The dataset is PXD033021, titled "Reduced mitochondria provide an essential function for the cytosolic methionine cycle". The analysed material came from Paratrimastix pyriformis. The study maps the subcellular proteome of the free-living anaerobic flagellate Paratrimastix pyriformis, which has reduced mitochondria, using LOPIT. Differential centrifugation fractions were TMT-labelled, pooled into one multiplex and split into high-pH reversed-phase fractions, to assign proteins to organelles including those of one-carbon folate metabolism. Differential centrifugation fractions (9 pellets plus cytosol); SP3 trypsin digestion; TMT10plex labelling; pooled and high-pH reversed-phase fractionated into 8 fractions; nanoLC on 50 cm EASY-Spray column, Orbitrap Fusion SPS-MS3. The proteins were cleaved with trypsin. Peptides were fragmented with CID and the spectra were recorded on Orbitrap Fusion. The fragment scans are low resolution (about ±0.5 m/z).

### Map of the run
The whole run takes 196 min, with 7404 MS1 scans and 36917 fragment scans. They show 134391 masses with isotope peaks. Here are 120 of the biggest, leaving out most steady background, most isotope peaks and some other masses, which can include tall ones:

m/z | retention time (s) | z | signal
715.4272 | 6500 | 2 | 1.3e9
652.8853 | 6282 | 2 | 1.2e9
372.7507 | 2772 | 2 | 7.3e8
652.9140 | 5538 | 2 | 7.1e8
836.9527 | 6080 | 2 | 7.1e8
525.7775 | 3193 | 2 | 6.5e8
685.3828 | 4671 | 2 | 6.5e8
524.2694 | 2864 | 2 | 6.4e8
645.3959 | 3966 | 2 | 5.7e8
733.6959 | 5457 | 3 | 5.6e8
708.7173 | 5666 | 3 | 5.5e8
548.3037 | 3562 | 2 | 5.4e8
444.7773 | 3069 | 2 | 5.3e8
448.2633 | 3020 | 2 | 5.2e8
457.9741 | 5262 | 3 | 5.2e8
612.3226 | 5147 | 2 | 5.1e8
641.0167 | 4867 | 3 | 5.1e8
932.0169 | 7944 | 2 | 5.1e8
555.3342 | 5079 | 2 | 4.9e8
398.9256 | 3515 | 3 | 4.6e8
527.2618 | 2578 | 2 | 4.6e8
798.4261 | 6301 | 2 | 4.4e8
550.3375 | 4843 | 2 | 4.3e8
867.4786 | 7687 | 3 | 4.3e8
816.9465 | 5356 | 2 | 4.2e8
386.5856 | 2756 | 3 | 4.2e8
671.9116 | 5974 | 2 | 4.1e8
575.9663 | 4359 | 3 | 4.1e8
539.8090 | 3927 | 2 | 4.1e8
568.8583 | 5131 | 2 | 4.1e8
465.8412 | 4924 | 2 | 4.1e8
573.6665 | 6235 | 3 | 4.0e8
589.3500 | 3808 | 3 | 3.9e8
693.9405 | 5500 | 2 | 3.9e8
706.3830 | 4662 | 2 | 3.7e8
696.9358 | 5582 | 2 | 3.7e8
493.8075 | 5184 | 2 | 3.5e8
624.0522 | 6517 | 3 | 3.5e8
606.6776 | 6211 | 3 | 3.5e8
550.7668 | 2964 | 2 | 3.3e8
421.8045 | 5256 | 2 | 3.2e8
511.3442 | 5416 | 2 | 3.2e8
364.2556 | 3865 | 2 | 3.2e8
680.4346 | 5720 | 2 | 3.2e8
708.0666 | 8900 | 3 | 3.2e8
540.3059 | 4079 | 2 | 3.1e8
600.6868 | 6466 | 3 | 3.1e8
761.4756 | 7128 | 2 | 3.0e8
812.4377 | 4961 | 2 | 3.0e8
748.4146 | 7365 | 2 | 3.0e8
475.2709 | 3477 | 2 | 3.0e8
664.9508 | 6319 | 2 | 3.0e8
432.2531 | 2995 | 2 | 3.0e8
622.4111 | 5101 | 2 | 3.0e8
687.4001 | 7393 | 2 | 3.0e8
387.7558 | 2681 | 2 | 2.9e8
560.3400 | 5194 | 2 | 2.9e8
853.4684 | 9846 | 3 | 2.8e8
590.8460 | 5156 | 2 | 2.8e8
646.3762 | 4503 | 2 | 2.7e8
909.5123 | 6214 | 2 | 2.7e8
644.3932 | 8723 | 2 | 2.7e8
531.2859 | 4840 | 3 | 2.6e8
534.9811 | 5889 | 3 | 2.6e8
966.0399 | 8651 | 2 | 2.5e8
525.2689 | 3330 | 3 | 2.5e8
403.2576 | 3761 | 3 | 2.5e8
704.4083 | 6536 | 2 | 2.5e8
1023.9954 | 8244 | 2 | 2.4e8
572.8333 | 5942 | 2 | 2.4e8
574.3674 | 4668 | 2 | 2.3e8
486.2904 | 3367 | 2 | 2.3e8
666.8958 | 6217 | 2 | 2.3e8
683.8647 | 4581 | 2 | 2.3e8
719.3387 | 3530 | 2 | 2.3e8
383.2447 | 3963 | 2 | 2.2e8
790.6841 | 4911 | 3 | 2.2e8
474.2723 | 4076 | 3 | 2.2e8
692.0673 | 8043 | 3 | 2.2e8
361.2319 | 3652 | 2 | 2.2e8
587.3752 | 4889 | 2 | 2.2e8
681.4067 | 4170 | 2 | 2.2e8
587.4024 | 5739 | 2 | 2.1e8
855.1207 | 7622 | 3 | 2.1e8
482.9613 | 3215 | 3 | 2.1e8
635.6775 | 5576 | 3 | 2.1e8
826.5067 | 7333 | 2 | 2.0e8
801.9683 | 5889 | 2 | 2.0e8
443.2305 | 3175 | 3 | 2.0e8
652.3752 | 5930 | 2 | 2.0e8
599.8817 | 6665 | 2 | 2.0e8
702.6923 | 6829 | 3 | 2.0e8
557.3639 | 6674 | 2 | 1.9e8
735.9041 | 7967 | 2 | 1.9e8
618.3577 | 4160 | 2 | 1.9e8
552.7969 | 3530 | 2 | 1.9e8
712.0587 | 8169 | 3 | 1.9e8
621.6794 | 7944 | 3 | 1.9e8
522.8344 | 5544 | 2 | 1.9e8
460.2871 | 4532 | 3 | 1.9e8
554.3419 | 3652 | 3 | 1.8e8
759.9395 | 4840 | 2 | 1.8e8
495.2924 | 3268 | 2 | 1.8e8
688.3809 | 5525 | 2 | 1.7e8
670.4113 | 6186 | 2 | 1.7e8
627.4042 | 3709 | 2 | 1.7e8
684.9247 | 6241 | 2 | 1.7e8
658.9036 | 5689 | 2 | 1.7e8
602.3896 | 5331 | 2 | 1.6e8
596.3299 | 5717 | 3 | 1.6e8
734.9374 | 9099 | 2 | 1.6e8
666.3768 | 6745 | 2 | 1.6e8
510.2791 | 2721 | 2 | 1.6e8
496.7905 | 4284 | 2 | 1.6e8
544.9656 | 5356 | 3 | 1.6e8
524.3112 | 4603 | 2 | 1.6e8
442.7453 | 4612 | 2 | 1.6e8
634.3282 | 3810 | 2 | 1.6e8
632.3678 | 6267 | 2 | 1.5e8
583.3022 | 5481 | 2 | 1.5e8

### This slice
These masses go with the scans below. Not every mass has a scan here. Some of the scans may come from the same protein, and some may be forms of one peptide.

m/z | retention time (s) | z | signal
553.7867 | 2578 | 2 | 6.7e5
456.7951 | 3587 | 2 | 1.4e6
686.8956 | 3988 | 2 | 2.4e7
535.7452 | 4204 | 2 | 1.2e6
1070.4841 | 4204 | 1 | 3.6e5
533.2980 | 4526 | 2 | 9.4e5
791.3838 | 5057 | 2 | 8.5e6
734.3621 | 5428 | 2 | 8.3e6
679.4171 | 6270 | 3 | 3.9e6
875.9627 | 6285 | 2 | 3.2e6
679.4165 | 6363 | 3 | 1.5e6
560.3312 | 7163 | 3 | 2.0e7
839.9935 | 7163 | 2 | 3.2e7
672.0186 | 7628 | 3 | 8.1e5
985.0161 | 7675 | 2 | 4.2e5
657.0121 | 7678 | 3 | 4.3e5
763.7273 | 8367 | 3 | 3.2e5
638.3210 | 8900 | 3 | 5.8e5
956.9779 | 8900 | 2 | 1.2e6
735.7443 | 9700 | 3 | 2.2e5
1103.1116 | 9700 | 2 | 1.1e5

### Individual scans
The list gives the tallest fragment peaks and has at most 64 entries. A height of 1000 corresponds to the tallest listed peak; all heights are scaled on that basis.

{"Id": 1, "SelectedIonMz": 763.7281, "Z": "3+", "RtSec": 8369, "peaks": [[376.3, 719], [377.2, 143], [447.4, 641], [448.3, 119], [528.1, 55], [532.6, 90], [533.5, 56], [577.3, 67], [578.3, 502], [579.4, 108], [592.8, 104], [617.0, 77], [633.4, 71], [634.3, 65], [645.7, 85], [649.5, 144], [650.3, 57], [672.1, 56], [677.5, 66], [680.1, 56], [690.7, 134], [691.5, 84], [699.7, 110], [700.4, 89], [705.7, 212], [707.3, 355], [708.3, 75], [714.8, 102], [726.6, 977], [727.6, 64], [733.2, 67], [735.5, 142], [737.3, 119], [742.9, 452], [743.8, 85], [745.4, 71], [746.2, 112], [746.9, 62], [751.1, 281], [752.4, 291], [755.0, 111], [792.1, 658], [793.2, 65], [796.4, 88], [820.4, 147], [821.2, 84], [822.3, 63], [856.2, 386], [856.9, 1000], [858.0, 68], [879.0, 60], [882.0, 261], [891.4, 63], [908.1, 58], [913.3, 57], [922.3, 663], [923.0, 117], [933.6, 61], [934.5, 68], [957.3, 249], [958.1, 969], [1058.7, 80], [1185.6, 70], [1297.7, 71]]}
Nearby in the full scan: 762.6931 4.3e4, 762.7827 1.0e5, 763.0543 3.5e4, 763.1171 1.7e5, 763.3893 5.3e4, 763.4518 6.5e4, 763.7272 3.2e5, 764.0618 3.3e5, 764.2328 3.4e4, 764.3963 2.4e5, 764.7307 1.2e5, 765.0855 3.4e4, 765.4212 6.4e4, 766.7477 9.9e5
Likeliest peptide: [TMT6plex]-QFFADC[Carbamidomethyl]GEITALEMAK[TMT6plex]
Certainty: 99%
Interpreted peaks:
mz,ion
376.3,y1
377.2,y1 M+1
447.4,y2
448.3,y2 M+1
578.3,y3
579.4,y3 M+1
592.8,b8^2+
649.5,b9^2+
690.7,b10-H2O^2+
699.7,b10^2+
707.3,y4
708.3,y4 M+1
726.6,y11^2+
735.5,b11^2+
792.1,b12^2+
820.4,y5
856.9,b13^2+
891.4,y6
922.3,b14^2+
957.3,b15^2+ or y15-H2O^2+
1297.7,b9

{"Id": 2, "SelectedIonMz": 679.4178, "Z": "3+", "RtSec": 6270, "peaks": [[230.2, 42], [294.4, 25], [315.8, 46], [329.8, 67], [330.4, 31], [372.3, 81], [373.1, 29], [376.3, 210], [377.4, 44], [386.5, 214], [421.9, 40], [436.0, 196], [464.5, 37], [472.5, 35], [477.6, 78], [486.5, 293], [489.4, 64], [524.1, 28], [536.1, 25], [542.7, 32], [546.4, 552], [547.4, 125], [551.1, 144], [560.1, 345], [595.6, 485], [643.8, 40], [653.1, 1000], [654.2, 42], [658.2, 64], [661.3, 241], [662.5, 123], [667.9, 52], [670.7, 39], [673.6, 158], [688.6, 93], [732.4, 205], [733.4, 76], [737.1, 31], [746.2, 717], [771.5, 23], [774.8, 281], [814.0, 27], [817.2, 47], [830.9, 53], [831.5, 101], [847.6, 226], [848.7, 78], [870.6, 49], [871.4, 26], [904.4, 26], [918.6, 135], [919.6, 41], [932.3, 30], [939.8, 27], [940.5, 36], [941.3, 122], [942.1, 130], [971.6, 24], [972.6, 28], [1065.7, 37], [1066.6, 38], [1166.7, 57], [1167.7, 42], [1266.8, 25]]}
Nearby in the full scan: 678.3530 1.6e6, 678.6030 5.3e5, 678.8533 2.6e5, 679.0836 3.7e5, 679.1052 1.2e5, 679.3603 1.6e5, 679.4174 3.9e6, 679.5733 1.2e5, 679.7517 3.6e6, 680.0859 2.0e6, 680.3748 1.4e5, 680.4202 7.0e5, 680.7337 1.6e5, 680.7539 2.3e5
Likeliest peptide: [TMT6plex]-K[TMT6plex]AIVTFADADGLK[TMT6plex]
Certainty: 99%
Interpreted peaks:
mz,ion
294.4,b1^2+
329.8,b2^2+
376.3,y1
377.4,y1 M+1
386.5,b3^2+
436.0,b4^2+
486.5,b5^2+
489.4,y2
546.4,y3
547.4,y3 M+1
551.1,b6-H2O^2+
560.1,b6^2+
595.6,b7^2+
653.1,b8^2+
661.3,y4
662.5,y4 M+1
673.6,precursor-H2O^3+
688.6,b9^2+
732.4,y5
733.4,y5 M+1
746.2,b10^2+
771.5,b3
774.8,b11^2+
847.6,y6
848.7,y6 M+1
870.6,b4
871.4,b4 M+1
918.6,y7
919.6,y7 M+1
971.6,b5
1065.7,y8
1166.7,y9
1167.7,y9 M+1

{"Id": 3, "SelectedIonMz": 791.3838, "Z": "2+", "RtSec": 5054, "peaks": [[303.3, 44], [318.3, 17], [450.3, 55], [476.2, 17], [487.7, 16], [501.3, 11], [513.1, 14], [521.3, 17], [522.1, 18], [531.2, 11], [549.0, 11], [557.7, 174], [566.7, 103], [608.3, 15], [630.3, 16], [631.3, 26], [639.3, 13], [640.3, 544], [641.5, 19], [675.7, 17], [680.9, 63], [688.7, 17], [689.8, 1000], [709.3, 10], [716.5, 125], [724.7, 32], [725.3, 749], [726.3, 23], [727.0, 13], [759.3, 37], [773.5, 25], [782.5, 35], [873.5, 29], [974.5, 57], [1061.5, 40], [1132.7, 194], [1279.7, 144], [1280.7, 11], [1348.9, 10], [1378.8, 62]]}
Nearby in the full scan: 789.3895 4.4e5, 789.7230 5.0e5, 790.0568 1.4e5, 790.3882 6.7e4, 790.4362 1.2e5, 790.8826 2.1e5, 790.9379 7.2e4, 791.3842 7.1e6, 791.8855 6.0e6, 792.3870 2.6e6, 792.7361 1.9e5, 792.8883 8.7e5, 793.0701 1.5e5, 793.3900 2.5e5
Likeliest peptide: [TMT6plex]-AAEEENTSAFVAN
Certainty: 90%
Interpreted peaks:
mz,ion
303.3,y3
450.3,y4
501.3,b3
759.3,b5
782.5,precursor-H2O^2+
873.5,b6
974.5,b7
1061.5,b8
1132.7,b9
1279.7,b10
1280.7,b10 M+1
1378.8,b11

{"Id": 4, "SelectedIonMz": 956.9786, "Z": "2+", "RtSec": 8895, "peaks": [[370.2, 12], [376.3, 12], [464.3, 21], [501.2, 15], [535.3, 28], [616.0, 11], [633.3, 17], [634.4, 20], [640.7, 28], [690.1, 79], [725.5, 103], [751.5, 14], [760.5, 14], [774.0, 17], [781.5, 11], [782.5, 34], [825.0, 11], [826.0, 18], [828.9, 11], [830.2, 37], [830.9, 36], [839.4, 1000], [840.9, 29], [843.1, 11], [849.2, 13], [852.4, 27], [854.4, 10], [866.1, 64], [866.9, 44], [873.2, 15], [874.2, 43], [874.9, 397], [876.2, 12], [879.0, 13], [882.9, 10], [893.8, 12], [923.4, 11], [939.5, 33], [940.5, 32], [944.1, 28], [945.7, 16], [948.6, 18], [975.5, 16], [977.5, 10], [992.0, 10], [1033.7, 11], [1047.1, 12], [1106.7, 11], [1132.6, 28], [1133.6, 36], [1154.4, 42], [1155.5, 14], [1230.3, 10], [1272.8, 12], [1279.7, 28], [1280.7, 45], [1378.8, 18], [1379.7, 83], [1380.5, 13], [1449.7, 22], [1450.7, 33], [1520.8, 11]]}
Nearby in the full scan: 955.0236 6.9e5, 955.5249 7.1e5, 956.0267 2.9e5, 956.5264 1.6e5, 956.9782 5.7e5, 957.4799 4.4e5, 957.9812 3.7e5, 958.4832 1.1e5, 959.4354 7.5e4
Against scan 3, this peptide measures about 331.19 Da heavier. The peaks in common include scan 3's b9 and b10. Shifted by that mass: scan 3's y3 to 634.4 (y6 here).
Likeliest peptide: [TMT6plex]-AAEEENTSAFVANIAF
Certainty: 90%
Interpreted peaks:
mz,ion
464.3,y4
535.3,y5
634.4,y6
725.5,b12^2+
852.4,y8
939.5,y9
1132.6,b9
1154.4,y11
1155.5,y11 M+1
1279.7,b10
1449.7,b12

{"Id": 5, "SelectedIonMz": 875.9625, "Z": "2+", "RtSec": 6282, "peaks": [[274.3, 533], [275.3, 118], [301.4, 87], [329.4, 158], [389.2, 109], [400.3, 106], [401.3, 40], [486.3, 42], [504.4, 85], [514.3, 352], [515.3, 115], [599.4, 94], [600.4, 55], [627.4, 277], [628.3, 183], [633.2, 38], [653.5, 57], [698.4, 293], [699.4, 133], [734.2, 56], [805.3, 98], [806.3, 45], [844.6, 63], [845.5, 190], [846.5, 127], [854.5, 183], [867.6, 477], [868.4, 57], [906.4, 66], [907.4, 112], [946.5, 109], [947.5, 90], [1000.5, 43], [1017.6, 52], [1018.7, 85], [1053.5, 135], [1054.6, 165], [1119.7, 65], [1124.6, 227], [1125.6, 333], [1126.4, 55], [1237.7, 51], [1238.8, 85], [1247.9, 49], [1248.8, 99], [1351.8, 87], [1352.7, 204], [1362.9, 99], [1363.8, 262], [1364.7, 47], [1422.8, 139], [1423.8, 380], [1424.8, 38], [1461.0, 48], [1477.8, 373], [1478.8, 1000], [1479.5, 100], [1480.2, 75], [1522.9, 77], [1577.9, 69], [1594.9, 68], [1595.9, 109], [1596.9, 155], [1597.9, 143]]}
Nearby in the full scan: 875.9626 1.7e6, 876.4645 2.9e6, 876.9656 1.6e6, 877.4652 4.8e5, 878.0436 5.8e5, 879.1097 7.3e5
Likeliest peptide: [TMT6plex]-VANIAFTATEDDVR
Certainty: 99%
Interpreted peaks:
mz,ion
274.3,y2
301.4,a1
329.4,b1
389.2,y3
400.3,b2
401.3,b2 M+1
504.4,y4
514.3,b3
515.3,b3 M+1
599.4,a4
627.4,b4
633.2,y5
698.4,b5
699.4,b5 M+1
734.2,y6
805.3,y7
806.3,y7 M+1
845.5,b6
846.5,b6 M+1
906.4,y8
946.5,b7
1000.5,b8-NH3
1017.6,b8
1053.5,y9
1124.6,y10
1237.7,y11
1247.9,b10
1351.8,y12
1362.9,b11
1422.8,y13
1477.8,b12

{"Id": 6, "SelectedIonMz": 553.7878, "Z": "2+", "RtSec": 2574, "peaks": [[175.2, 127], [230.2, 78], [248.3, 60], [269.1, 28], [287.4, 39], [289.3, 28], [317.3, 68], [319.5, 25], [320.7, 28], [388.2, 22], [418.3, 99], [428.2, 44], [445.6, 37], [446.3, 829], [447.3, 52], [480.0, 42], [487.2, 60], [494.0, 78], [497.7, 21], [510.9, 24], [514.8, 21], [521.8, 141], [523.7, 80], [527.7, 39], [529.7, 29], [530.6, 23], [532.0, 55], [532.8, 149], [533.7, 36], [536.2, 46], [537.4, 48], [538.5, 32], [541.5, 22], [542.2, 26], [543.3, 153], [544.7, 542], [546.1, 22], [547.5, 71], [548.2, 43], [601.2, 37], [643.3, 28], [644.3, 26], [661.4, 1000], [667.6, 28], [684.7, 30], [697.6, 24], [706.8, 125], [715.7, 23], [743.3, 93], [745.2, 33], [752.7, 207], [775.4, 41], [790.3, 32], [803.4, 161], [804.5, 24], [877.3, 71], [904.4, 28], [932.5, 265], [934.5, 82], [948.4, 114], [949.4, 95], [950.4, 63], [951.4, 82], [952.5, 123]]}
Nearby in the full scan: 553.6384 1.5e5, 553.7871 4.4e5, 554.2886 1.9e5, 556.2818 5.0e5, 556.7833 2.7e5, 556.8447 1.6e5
Likeliest peptide: [TMT6plex]-SEPPYER
Certainty: 65%
Interpreted peaks:
mz,ion
175.2,y1
289.3,a1
317.3,b1
418.3,a2
428.2,b2-H2O
446.3,b2
447.3,b2 M+1
543.3,b3
544.7,precursor-H2O^2+
643.3,y5-H2O
661.4,y5
790.3,y6
803.4,b5
804.5,b5 M+1
932.5,b6

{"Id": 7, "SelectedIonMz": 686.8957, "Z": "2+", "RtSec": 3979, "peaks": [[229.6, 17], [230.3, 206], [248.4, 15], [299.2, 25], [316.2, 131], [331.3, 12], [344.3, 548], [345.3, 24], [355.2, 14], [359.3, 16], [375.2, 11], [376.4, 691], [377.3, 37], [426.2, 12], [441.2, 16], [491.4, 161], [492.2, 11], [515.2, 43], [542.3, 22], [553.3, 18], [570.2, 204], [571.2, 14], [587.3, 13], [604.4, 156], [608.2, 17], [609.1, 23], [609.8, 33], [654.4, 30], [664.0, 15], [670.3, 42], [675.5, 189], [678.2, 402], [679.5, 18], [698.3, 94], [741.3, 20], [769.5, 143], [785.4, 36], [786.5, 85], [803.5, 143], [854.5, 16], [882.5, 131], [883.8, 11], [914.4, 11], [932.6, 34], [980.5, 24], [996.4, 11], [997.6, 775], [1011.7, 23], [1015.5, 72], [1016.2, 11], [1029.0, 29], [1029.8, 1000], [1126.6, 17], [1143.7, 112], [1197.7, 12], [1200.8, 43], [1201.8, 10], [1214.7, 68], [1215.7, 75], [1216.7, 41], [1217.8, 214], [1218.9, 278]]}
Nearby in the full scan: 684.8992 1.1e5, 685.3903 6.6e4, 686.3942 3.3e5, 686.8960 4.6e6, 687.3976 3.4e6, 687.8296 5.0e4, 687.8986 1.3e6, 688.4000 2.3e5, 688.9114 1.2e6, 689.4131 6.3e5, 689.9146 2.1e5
Likeliest peptide: [TMT6plex]-NPEQAIDK[TMT6plex]
Certainty: 99%
Interpreted peaks:
mz,ion
316.2,a1
344.3,b1
376.4,y1
377.3,y1 M+1
491.4,y2
492.2,y2 M+1
542.3,a3
570.2,b3
571.2,b3 M+1
604.4,y3
675.5,y4
678.2,precursor-H2O^2+
698.3,b4
769.5,b5
786.5,y5-NH3
803.5,y5
882.5,b6
932.6,y6
980.5,b7-NH3
997.6,b7
1011.7,y7-H2O
1029.8,y7

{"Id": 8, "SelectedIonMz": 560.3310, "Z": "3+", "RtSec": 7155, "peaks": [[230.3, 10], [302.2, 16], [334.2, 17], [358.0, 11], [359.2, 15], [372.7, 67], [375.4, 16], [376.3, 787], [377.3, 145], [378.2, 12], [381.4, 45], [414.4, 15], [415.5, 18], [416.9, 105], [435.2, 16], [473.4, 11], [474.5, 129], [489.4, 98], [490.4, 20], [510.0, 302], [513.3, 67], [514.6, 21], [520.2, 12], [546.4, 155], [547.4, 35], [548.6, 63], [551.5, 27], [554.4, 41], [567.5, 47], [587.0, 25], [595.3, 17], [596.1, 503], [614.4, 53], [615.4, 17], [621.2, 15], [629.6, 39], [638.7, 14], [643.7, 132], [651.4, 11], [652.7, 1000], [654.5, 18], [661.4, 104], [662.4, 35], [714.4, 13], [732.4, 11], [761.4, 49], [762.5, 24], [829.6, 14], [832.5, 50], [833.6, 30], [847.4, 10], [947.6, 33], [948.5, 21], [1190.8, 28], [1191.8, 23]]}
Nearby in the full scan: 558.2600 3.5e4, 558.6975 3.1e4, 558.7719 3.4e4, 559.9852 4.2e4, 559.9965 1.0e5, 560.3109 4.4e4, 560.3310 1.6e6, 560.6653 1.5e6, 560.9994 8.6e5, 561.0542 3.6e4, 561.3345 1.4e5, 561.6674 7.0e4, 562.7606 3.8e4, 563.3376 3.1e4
Compared with scan 2, this peptide measures about 357.26 Da lighter. The peaks in common include scan 2's y1, y2, y3, y4 and y6. Shifted by that mass, divided by the ion's charge: that scan's b4 to 513.3 (b3 here), b5 to 614.4 (b4 here), b7^2+ to 416.9 (b6^2+ here), b8^2+ to 474.5 (b7^2+ here), b9^2+ to 510.0 (b8^2+ here).
Likeliest peptide: [TMT6plex]-AIVTFADADGLK[TMT6plex]
Certainty: 99%
Interpreted peaks:
mz,ion
376.3,y1
377.3,y1 M+1
416.9,b6^2+
474.5,b7^2+
489.4,y2
490.4,y2 M+1
510.0,b8^2+
513.3,b3
546.4,y3
547.4,y3 M+1
554.4,precursor-H2O^3+
567.5,b9^2+
587.0,b10-H2O^2+
596.1,b10^2+
614.4,b4
615.4,b4 M+1
643.7,b11-H2O^2+
652.7,b11^2+
661.4,y4
662.4,y4 M+1
761.4,b5
762.5,b5 M+1
832.5,b6
833.6,b6 M+1
847.4,y6
947.6,b7
948.5,b7 M+1
1190.8,b10
1191.8,b10 M+1

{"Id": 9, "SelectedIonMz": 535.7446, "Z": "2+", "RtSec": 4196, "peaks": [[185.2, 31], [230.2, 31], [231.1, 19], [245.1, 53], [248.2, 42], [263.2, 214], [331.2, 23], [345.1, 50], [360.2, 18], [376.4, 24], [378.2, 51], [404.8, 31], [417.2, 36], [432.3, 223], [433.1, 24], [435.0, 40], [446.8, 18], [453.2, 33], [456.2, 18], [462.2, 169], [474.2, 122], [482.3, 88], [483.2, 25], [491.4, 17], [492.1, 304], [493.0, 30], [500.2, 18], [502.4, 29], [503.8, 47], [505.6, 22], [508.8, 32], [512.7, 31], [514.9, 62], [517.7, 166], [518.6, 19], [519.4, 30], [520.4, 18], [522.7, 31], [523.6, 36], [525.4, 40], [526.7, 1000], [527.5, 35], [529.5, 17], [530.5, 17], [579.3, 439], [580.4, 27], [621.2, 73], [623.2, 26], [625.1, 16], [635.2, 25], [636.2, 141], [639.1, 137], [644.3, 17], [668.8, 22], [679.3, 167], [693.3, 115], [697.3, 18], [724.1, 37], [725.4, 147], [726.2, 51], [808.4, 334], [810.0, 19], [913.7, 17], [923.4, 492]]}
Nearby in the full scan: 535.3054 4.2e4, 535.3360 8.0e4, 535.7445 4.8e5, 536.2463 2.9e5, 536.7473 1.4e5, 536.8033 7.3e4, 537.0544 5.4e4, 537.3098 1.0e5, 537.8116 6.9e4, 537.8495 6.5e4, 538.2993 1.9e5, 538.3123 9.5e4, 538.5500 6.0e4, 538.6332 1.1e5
Likeliest peptide: [TMT6plex]-TTFGGDDE
Certainty: 99%
Interpreted peaks:
mz,ion
245.1,y2-H2O
263.2,y2
331.2,b1
378.2,y3
417.2,y4-H2O
432.3,b2
433.1,b2 M+1
435.0,y4
474.2,y5-H2O
492.1,y5
493.0,y5 M+1
526.7,precursor-H2O^2+
579.3,b3
580.4,b3 M+1
621.2,y6-H2O
636.2,b4
639.1,y6
693.3,b5
808.4,b6
923.4,b7

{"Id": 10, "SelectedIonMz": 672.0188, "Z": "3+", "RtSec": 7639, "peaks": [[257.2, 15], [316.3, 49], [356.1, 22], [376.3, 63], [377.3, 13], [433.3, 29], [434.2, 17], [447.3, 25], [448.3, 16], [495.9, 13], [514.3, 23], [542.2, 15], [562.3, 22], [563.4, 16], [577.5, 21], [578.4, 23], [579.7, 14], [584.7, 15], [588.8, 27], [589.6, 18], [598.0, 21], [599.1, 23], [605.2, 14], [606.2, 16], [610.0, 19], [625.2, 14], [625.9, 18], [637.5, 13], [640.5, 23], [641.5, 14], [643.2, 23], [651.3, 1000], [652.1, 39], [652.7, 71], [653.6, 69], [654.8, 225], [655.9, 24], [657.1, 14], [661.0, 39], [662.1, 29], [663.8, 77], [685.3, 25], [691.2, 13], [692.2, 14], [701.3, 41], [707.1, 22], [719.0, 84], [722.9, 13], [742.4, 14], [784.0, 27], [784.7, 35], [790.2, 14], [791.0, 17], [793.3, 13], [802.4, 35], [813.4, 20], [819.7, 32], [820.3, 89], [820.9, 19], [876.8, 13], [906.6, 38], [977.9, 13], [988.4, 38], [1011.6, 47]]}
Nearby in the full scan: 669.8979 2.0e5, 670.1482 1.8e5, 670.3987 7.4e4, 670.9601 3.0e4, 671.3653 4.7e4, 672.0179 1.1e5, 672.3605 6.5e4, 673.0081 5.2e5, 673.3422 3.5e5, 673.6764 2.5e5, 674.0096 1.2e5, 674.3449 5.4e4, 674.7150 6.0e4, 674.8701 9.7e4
Compared with scan 1, this peptide measures about 275.13 Da lighter. The peaks in common include scan 1's y1, y2 and y3. Moved by the same mass, divided by the ion's charge: that scan's b10^2+ to 562.3 (b8^2+ here), b12^2+ to 654.8 (b10^2+ here), b13^2+ to 719.0 (b11^2+ here).
Likeliest peptide: [TMT6plex]-FADC[Carbamidomethyl]GEITALEMAK[TMT6plex]
Certainty: 90%
Interpreted peaks:
mz,ion
376.3,y1
447.3,y2
562.3,b8^2+
578.4,y3
654.8,b10^2+
719.0,b11^2+
784.0,y12^2+
802.4,y5-H2O
820.3,y5 or b13^2+

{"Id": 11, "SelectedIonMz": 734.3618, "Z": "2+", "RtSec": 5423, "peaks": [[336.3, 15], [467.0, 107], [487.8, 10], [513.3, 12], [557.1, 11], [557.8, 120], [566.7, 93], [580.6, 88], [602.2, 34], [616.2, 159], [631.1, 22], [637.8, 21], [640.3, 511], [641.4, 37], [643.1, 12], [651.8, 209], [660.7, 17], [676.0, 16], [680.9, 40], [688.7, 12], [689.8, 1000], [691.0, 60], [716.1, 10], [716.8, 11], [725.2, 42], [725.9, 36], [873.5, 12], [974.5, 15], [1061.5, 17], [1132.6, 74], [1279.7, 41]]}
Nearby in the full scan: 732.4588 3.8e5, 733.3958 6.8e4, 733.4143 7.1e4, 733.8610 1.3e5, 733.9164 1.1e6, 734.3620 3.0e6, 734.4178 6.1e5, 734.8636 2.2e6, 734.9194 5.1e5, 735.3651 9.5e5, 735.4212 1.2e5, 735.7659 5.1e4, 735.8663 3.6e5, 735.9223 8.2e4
Against scan 3, this peptide measures about 114.04 Da lighter. Shared peaks include scan 3's b6, b7, b8, b9 and b10. Shifted by that mass: scan 3's y4 to 336.3 (y3 here).
Likeliest peptide: [TMT6plex]-AAEEENTSAFVA
Certainty: 90%
Interpreted peaks:
mz,ion
336.3,y3
873.5,b6
974.5,b7
1061.5,b8
1132.6,b9
1279.7,b10

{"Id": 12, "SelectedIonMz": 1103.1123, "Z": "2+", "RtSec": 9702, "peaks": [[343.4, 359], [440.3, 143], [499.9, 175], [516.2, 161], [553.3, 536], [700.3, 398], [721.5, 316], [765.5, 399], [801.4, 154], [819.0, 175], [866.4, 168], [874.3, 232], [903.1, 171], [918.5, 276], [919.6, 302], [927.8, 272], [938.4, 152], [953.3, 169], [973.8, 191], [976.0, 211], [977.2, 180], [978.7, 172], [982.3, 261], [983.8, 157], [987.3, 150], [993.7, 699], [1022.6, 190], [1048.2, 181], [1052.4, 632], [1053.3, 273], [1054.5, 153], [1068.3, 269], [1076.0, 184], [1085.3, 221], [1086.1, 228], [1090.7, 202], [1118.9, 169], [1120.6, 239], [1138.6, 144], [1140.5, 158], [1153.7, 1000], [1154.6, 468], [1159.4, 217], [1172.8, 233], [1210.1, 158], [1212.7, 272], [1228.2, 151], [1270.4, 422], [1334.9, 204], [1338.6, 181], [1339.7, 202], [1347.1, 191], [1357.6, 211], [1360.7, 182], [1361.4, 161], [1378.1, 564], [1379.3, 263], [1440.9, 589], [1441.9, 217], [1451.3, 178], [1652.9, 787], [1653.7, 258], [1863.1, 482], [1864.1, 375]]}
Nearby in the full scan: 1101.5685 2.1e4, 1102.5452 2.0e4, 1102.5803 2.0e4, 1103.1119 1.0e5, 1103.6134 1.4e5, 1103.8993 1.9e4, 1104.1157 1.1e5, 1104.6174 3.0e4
Likeliest peptide: [TMT6plex]-LPIPDTADC[Carbamidomethyl]PPVLADLIR
Certainty: 99%
Interpreted peaks:
mz,ion
343.4,b1
440.3,b2
516.2,y4
553.3,b3
700.3,y6
765.5,b5
866.4,b6
919.6,b7-H2O
993.7,y9
1052.4,b8
1053.3,b8 M+1
1153.7,y10
1154.6,y10 M+1
1212.7,b9
1339.7,y12
1440.9,y13
1441.9,y13 M+1
1652.9,y15
1653.7,y15 M+1
1863.1,y17
1864.1,y17 M+1

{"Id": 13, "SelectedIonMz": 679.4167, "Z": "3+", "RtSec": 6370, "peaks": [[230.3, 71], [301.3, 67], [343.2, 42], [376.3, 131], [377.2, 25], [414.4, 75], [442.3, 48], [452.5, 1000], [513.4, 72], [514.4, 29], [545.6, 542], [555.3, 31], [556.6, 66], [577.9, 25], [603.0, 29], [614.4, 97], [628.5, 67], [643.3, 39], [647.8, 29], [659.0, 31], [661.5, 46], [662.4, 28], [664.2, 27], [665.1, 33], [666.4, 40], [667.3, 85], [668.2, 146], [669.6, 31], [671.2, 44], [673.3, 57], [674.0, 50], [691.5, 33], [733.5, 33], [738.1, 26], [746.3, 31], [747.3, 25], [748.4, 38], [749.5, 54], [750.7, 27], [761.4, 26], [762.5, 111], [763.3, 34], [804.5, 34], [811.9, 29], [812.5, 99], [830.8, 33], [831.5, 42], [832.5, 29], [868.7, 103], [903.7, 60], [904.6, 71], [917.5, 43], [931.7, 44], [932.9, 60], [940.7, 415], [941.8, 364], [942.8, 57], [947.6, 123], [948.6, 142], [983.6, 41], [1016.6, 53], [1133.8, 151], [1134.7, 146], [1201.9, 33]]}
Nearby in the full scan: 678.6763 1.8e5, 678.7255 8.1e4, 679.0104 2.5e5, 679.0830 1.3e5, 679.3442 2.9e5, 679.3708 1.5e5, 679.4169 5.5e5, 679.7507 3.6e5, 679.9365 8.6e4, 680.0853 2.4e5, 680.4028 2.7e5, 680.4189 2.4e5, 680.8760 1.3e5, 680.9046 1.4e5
Compared with scan 8, this peptide measures about 357.26 Da heavier. Recurring here: that scan's b3, b4, b5, b7 and y1. Moved by the same mass: that scan's y3 to 903.7 (y4 here).
Likeliest peptide: [TMT6plex]-AIVTFADADGLK[TMT6plex]K[TMT6plex]
Certainty: 99%
Interpreted peaks:
mz,ion
301.3,b1
376.3,y1
377.2,y1 M+1
414.4,b2
452.5,y4^2+
513.4,b3
514.4,b3 M+1
545.6,y6^2+
603.0,y7^2+
614.4,b4
761.4,b5
762.5,y10^2+
868.7,y12^2+
903.7,y4
947.6,b7
1133.8,b9

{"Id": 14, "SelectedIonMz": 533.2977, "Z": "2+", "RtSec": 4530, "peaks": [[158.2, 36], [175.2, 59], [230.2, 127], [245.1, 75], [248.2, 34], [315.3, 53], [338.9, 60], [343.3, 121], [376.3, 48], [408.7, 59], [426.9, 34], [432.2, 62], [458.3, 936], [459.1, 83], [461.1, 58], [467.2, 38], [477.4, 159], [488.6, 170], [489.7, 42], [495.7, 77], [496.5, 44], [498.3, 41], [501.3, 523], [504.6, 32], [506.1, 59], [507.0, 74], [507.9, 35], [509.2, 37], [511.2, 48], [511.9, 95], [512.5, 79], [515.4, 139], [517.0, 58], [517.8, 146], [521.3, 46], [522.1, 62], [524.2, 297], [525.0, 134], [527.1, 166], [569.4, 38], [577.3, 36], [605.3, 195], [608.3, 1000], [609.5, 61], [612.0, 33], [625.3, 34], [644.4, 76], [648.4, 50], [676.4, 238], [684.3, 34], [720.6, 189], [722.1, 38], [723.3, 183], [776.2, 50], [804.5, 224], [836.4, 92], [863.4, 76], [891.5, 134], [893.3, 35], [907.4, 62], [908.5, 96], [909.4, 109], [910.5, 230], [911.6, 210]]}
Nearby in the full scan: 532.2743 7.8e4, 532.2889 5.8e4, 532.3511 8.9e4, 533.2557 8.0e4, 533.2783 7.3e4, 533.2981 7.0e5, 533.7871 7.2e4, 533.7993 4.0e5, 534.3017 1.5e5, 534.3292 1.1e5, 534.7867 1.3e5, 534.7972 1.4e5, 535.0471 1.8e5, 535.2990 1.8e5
Likeliest peptide: [TMT6plex]-LDFAQSR
Certainty: 99%
Interpreted peaks:
mz,ion
158.2,y1-NH3
175.2,y1
245.1,y2-NH3
315.3,a1
343.3,b1
458.3,b2
524.2,precursor-H2O^2+
577.3,a3
605.3,b3
608.3,y5
609.5,y5 M+1
648.4,a4
676.4,b4
723.3,y6
804.5,b5
863.4,a6
891.5,b6

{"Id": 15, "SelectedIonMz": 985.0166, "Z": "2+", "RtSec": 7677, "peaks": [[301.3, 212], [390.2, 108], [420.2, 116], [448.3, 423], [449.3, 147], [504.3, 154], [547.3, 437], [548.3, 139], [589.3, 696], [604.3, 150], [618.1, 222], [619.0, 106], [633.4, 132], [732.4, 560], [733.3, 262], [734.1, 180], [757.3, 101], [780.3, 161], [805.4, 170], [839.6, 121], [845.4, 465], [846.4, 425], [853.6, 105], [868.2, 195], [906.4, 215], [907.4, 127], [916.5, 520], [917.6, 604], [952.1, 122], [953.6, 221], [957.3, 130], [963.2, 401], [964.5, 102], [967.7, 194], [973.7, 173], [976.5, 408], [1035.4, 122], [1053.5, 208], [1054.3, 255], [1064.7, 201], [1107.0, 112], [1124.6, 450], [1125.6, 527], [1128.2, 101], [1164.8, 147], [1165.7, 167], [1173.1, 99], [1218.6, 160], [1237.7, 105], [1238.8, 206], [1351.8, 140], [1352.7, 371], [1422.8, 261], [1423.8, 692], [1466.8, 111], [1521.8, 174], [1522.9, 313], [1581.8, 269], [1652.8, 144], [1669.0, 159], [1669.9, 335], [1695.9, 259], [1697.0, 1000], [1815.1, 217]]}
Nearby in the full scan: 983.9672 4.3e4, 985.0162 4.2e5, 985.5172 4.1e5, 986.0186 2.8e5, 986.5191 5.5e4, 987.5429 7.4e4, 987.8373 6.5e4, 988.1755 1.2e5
Against scan 5, this peptide measures about 218.11 Da heavier. Shared peaks include that scan's y5, y7, y8, y9, y10, y11, y12 and y13. Moved by the same mass: that scan's b1 to 547.3 (b3 here), b2 to 618.1 (b4 here), b3 to 732.4 (b5 here), b4 to 845.4 (b6 here), b5 to 916.5 (b7 here).
Likeliest peptide: [TMT6plex]-AFVANIAFTATEDDVR
Certainty: 99%
Interpreted peaks:
mz,ion
301.3,b1
420.2,a2
448.3,b2
449.3,b2 M+1
504.3,y4
547.3,b3
548.3,b3 M+1
618.1,b4
619.0,b4 M+1
633.4,y5
732.4,b5
733.3,b5 M+1
805.4,y7
845.4,b6
906.4,y8
907.4,y8 M+1
916.5,b7
1035.4,y9-H2O
1053.5,y9
1124.6,y10
1164.8,b9
1218.6,b10-NH3
1237.7,y11
1351.8,y12
1422.8,y13
1521.8,y14
1669.0,y15
1695.9,b14

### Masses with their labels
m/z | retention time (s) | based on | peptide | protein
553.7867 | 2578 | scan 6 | [TMT6plex]-SEPPYER (uncertain) | CYRIA/CYRIB Rac1 binding domain-containing protein (A0ABQ8UC67), if the peptide is right
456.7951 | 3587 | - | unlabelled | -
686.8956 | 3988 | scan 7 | [TMT6plex]-NPEQAIDK[TMT6plex] | RNA binding protein (A0ABQ8UYD9)
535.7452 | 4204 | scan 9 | [TMT6plex]-TTFGGDDE | RNA binding protein (A0ABQ8UYD9)
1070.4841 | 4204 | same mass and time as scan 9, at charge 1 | [TMT6plex]-TTFGGDDE | RNA binding protein (A0ABQ8UYD9)
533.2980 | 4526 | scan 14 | [TMT6plex]-LDFAQSR | RNA binding protein (A0ABQ8UYD9)
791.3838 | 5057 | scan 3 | [TMT6plex]-AAEEENTSAFVAN | RNA binding protein (A0ABQ8UYD9)
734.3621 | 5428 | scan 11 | [TMT6plex]-AAEEENTSAFVA | RNA binding protein (A0ABQ8UYD9)
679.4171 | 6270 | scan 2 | [TMT6plex]-K[TMT6plex]AIVTFADADGLK[TMT6plex] | RNA binding protein (A0ABQ8UYD9)
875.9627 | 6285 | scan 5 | [TMT6plex]-VANIAFTATEDDVR | RNA binding protein (A0ABQ8UYD9)
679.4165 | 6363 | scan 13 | [TMT6plex]-AIVTFADADGLK[TMT6plex]K[TMT6plex] | RNA binding protein (A0ABQ8UYD9)
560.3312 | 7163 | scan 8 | [TMT6plex]-AIVTFADADGLK[TMT6plex] | RNA binding protein (A0ABQ8UYD9)
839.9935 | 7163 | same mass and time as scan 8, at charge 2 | [TMT6plex]-AIVTFADADGLK[TMT6plex] | RNA binding protein (A0ABQ8UYD9)
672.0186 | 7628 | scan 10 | [TMT6plex]-FADC[Carbamidomethyl]GEITALEMAK[TMT6plex] | RNA binding protein (A0ABQ8UYD9)
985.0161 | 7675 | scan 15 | [TMT6plex]-AFVANIAFTATEDDVR | RNA binding protein (A0ABQ8UYD9)
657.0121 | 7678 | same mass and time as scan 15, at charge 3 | [TMT6plex]-AFVANIAFTATEDDVR | RNA binding protein (A0ABQ8UYD9)
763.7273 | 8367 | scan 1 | [TMT6plex]-QFFADC[Carbamidomethyl]GEITALEMAK[TMT6plex] | RNA binding protein (A0ABQ8UYD9)
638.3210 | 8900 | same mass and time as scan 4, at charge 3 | [TMT6plex]-AAEEENTSAFVANIAF | RNA binding protein (A0ABQ8UYD9)
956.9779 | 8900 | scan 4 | [TMT6plex]-AAEEENTSAFVANIAF | RNA binding protein (A0ABQ8UYD9)
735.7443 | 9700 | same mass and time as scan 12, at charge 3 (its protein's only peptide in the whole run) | [TMT6plex]-LPIPDTADC[Carbamidomethyl]PPVLADLIR | Serine/threonine-protein kinase CTR1 (A0ABQ8UP09) (rests on one peptide)
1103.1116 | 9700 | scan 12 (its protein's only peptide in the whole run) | [TMT6plex]-LPIPDTADC[Carbamidomethyl]PPVLADLIR | Serine/threonine-protein kinase CTR1 (A0ABQ8UP09) (rests on one peptide)

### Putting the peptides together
- Scans 1, 2, 3, 4, 5, 7, 8, 9, 10, 11, 13, 14 and 15: 13 peptides of RNA binding protein (PAPYR_1901, A0ABQ8UYD9). These scans cover residues 5-12, 106-145, 147-160, 266-272 and 351-358 of its 358 residues.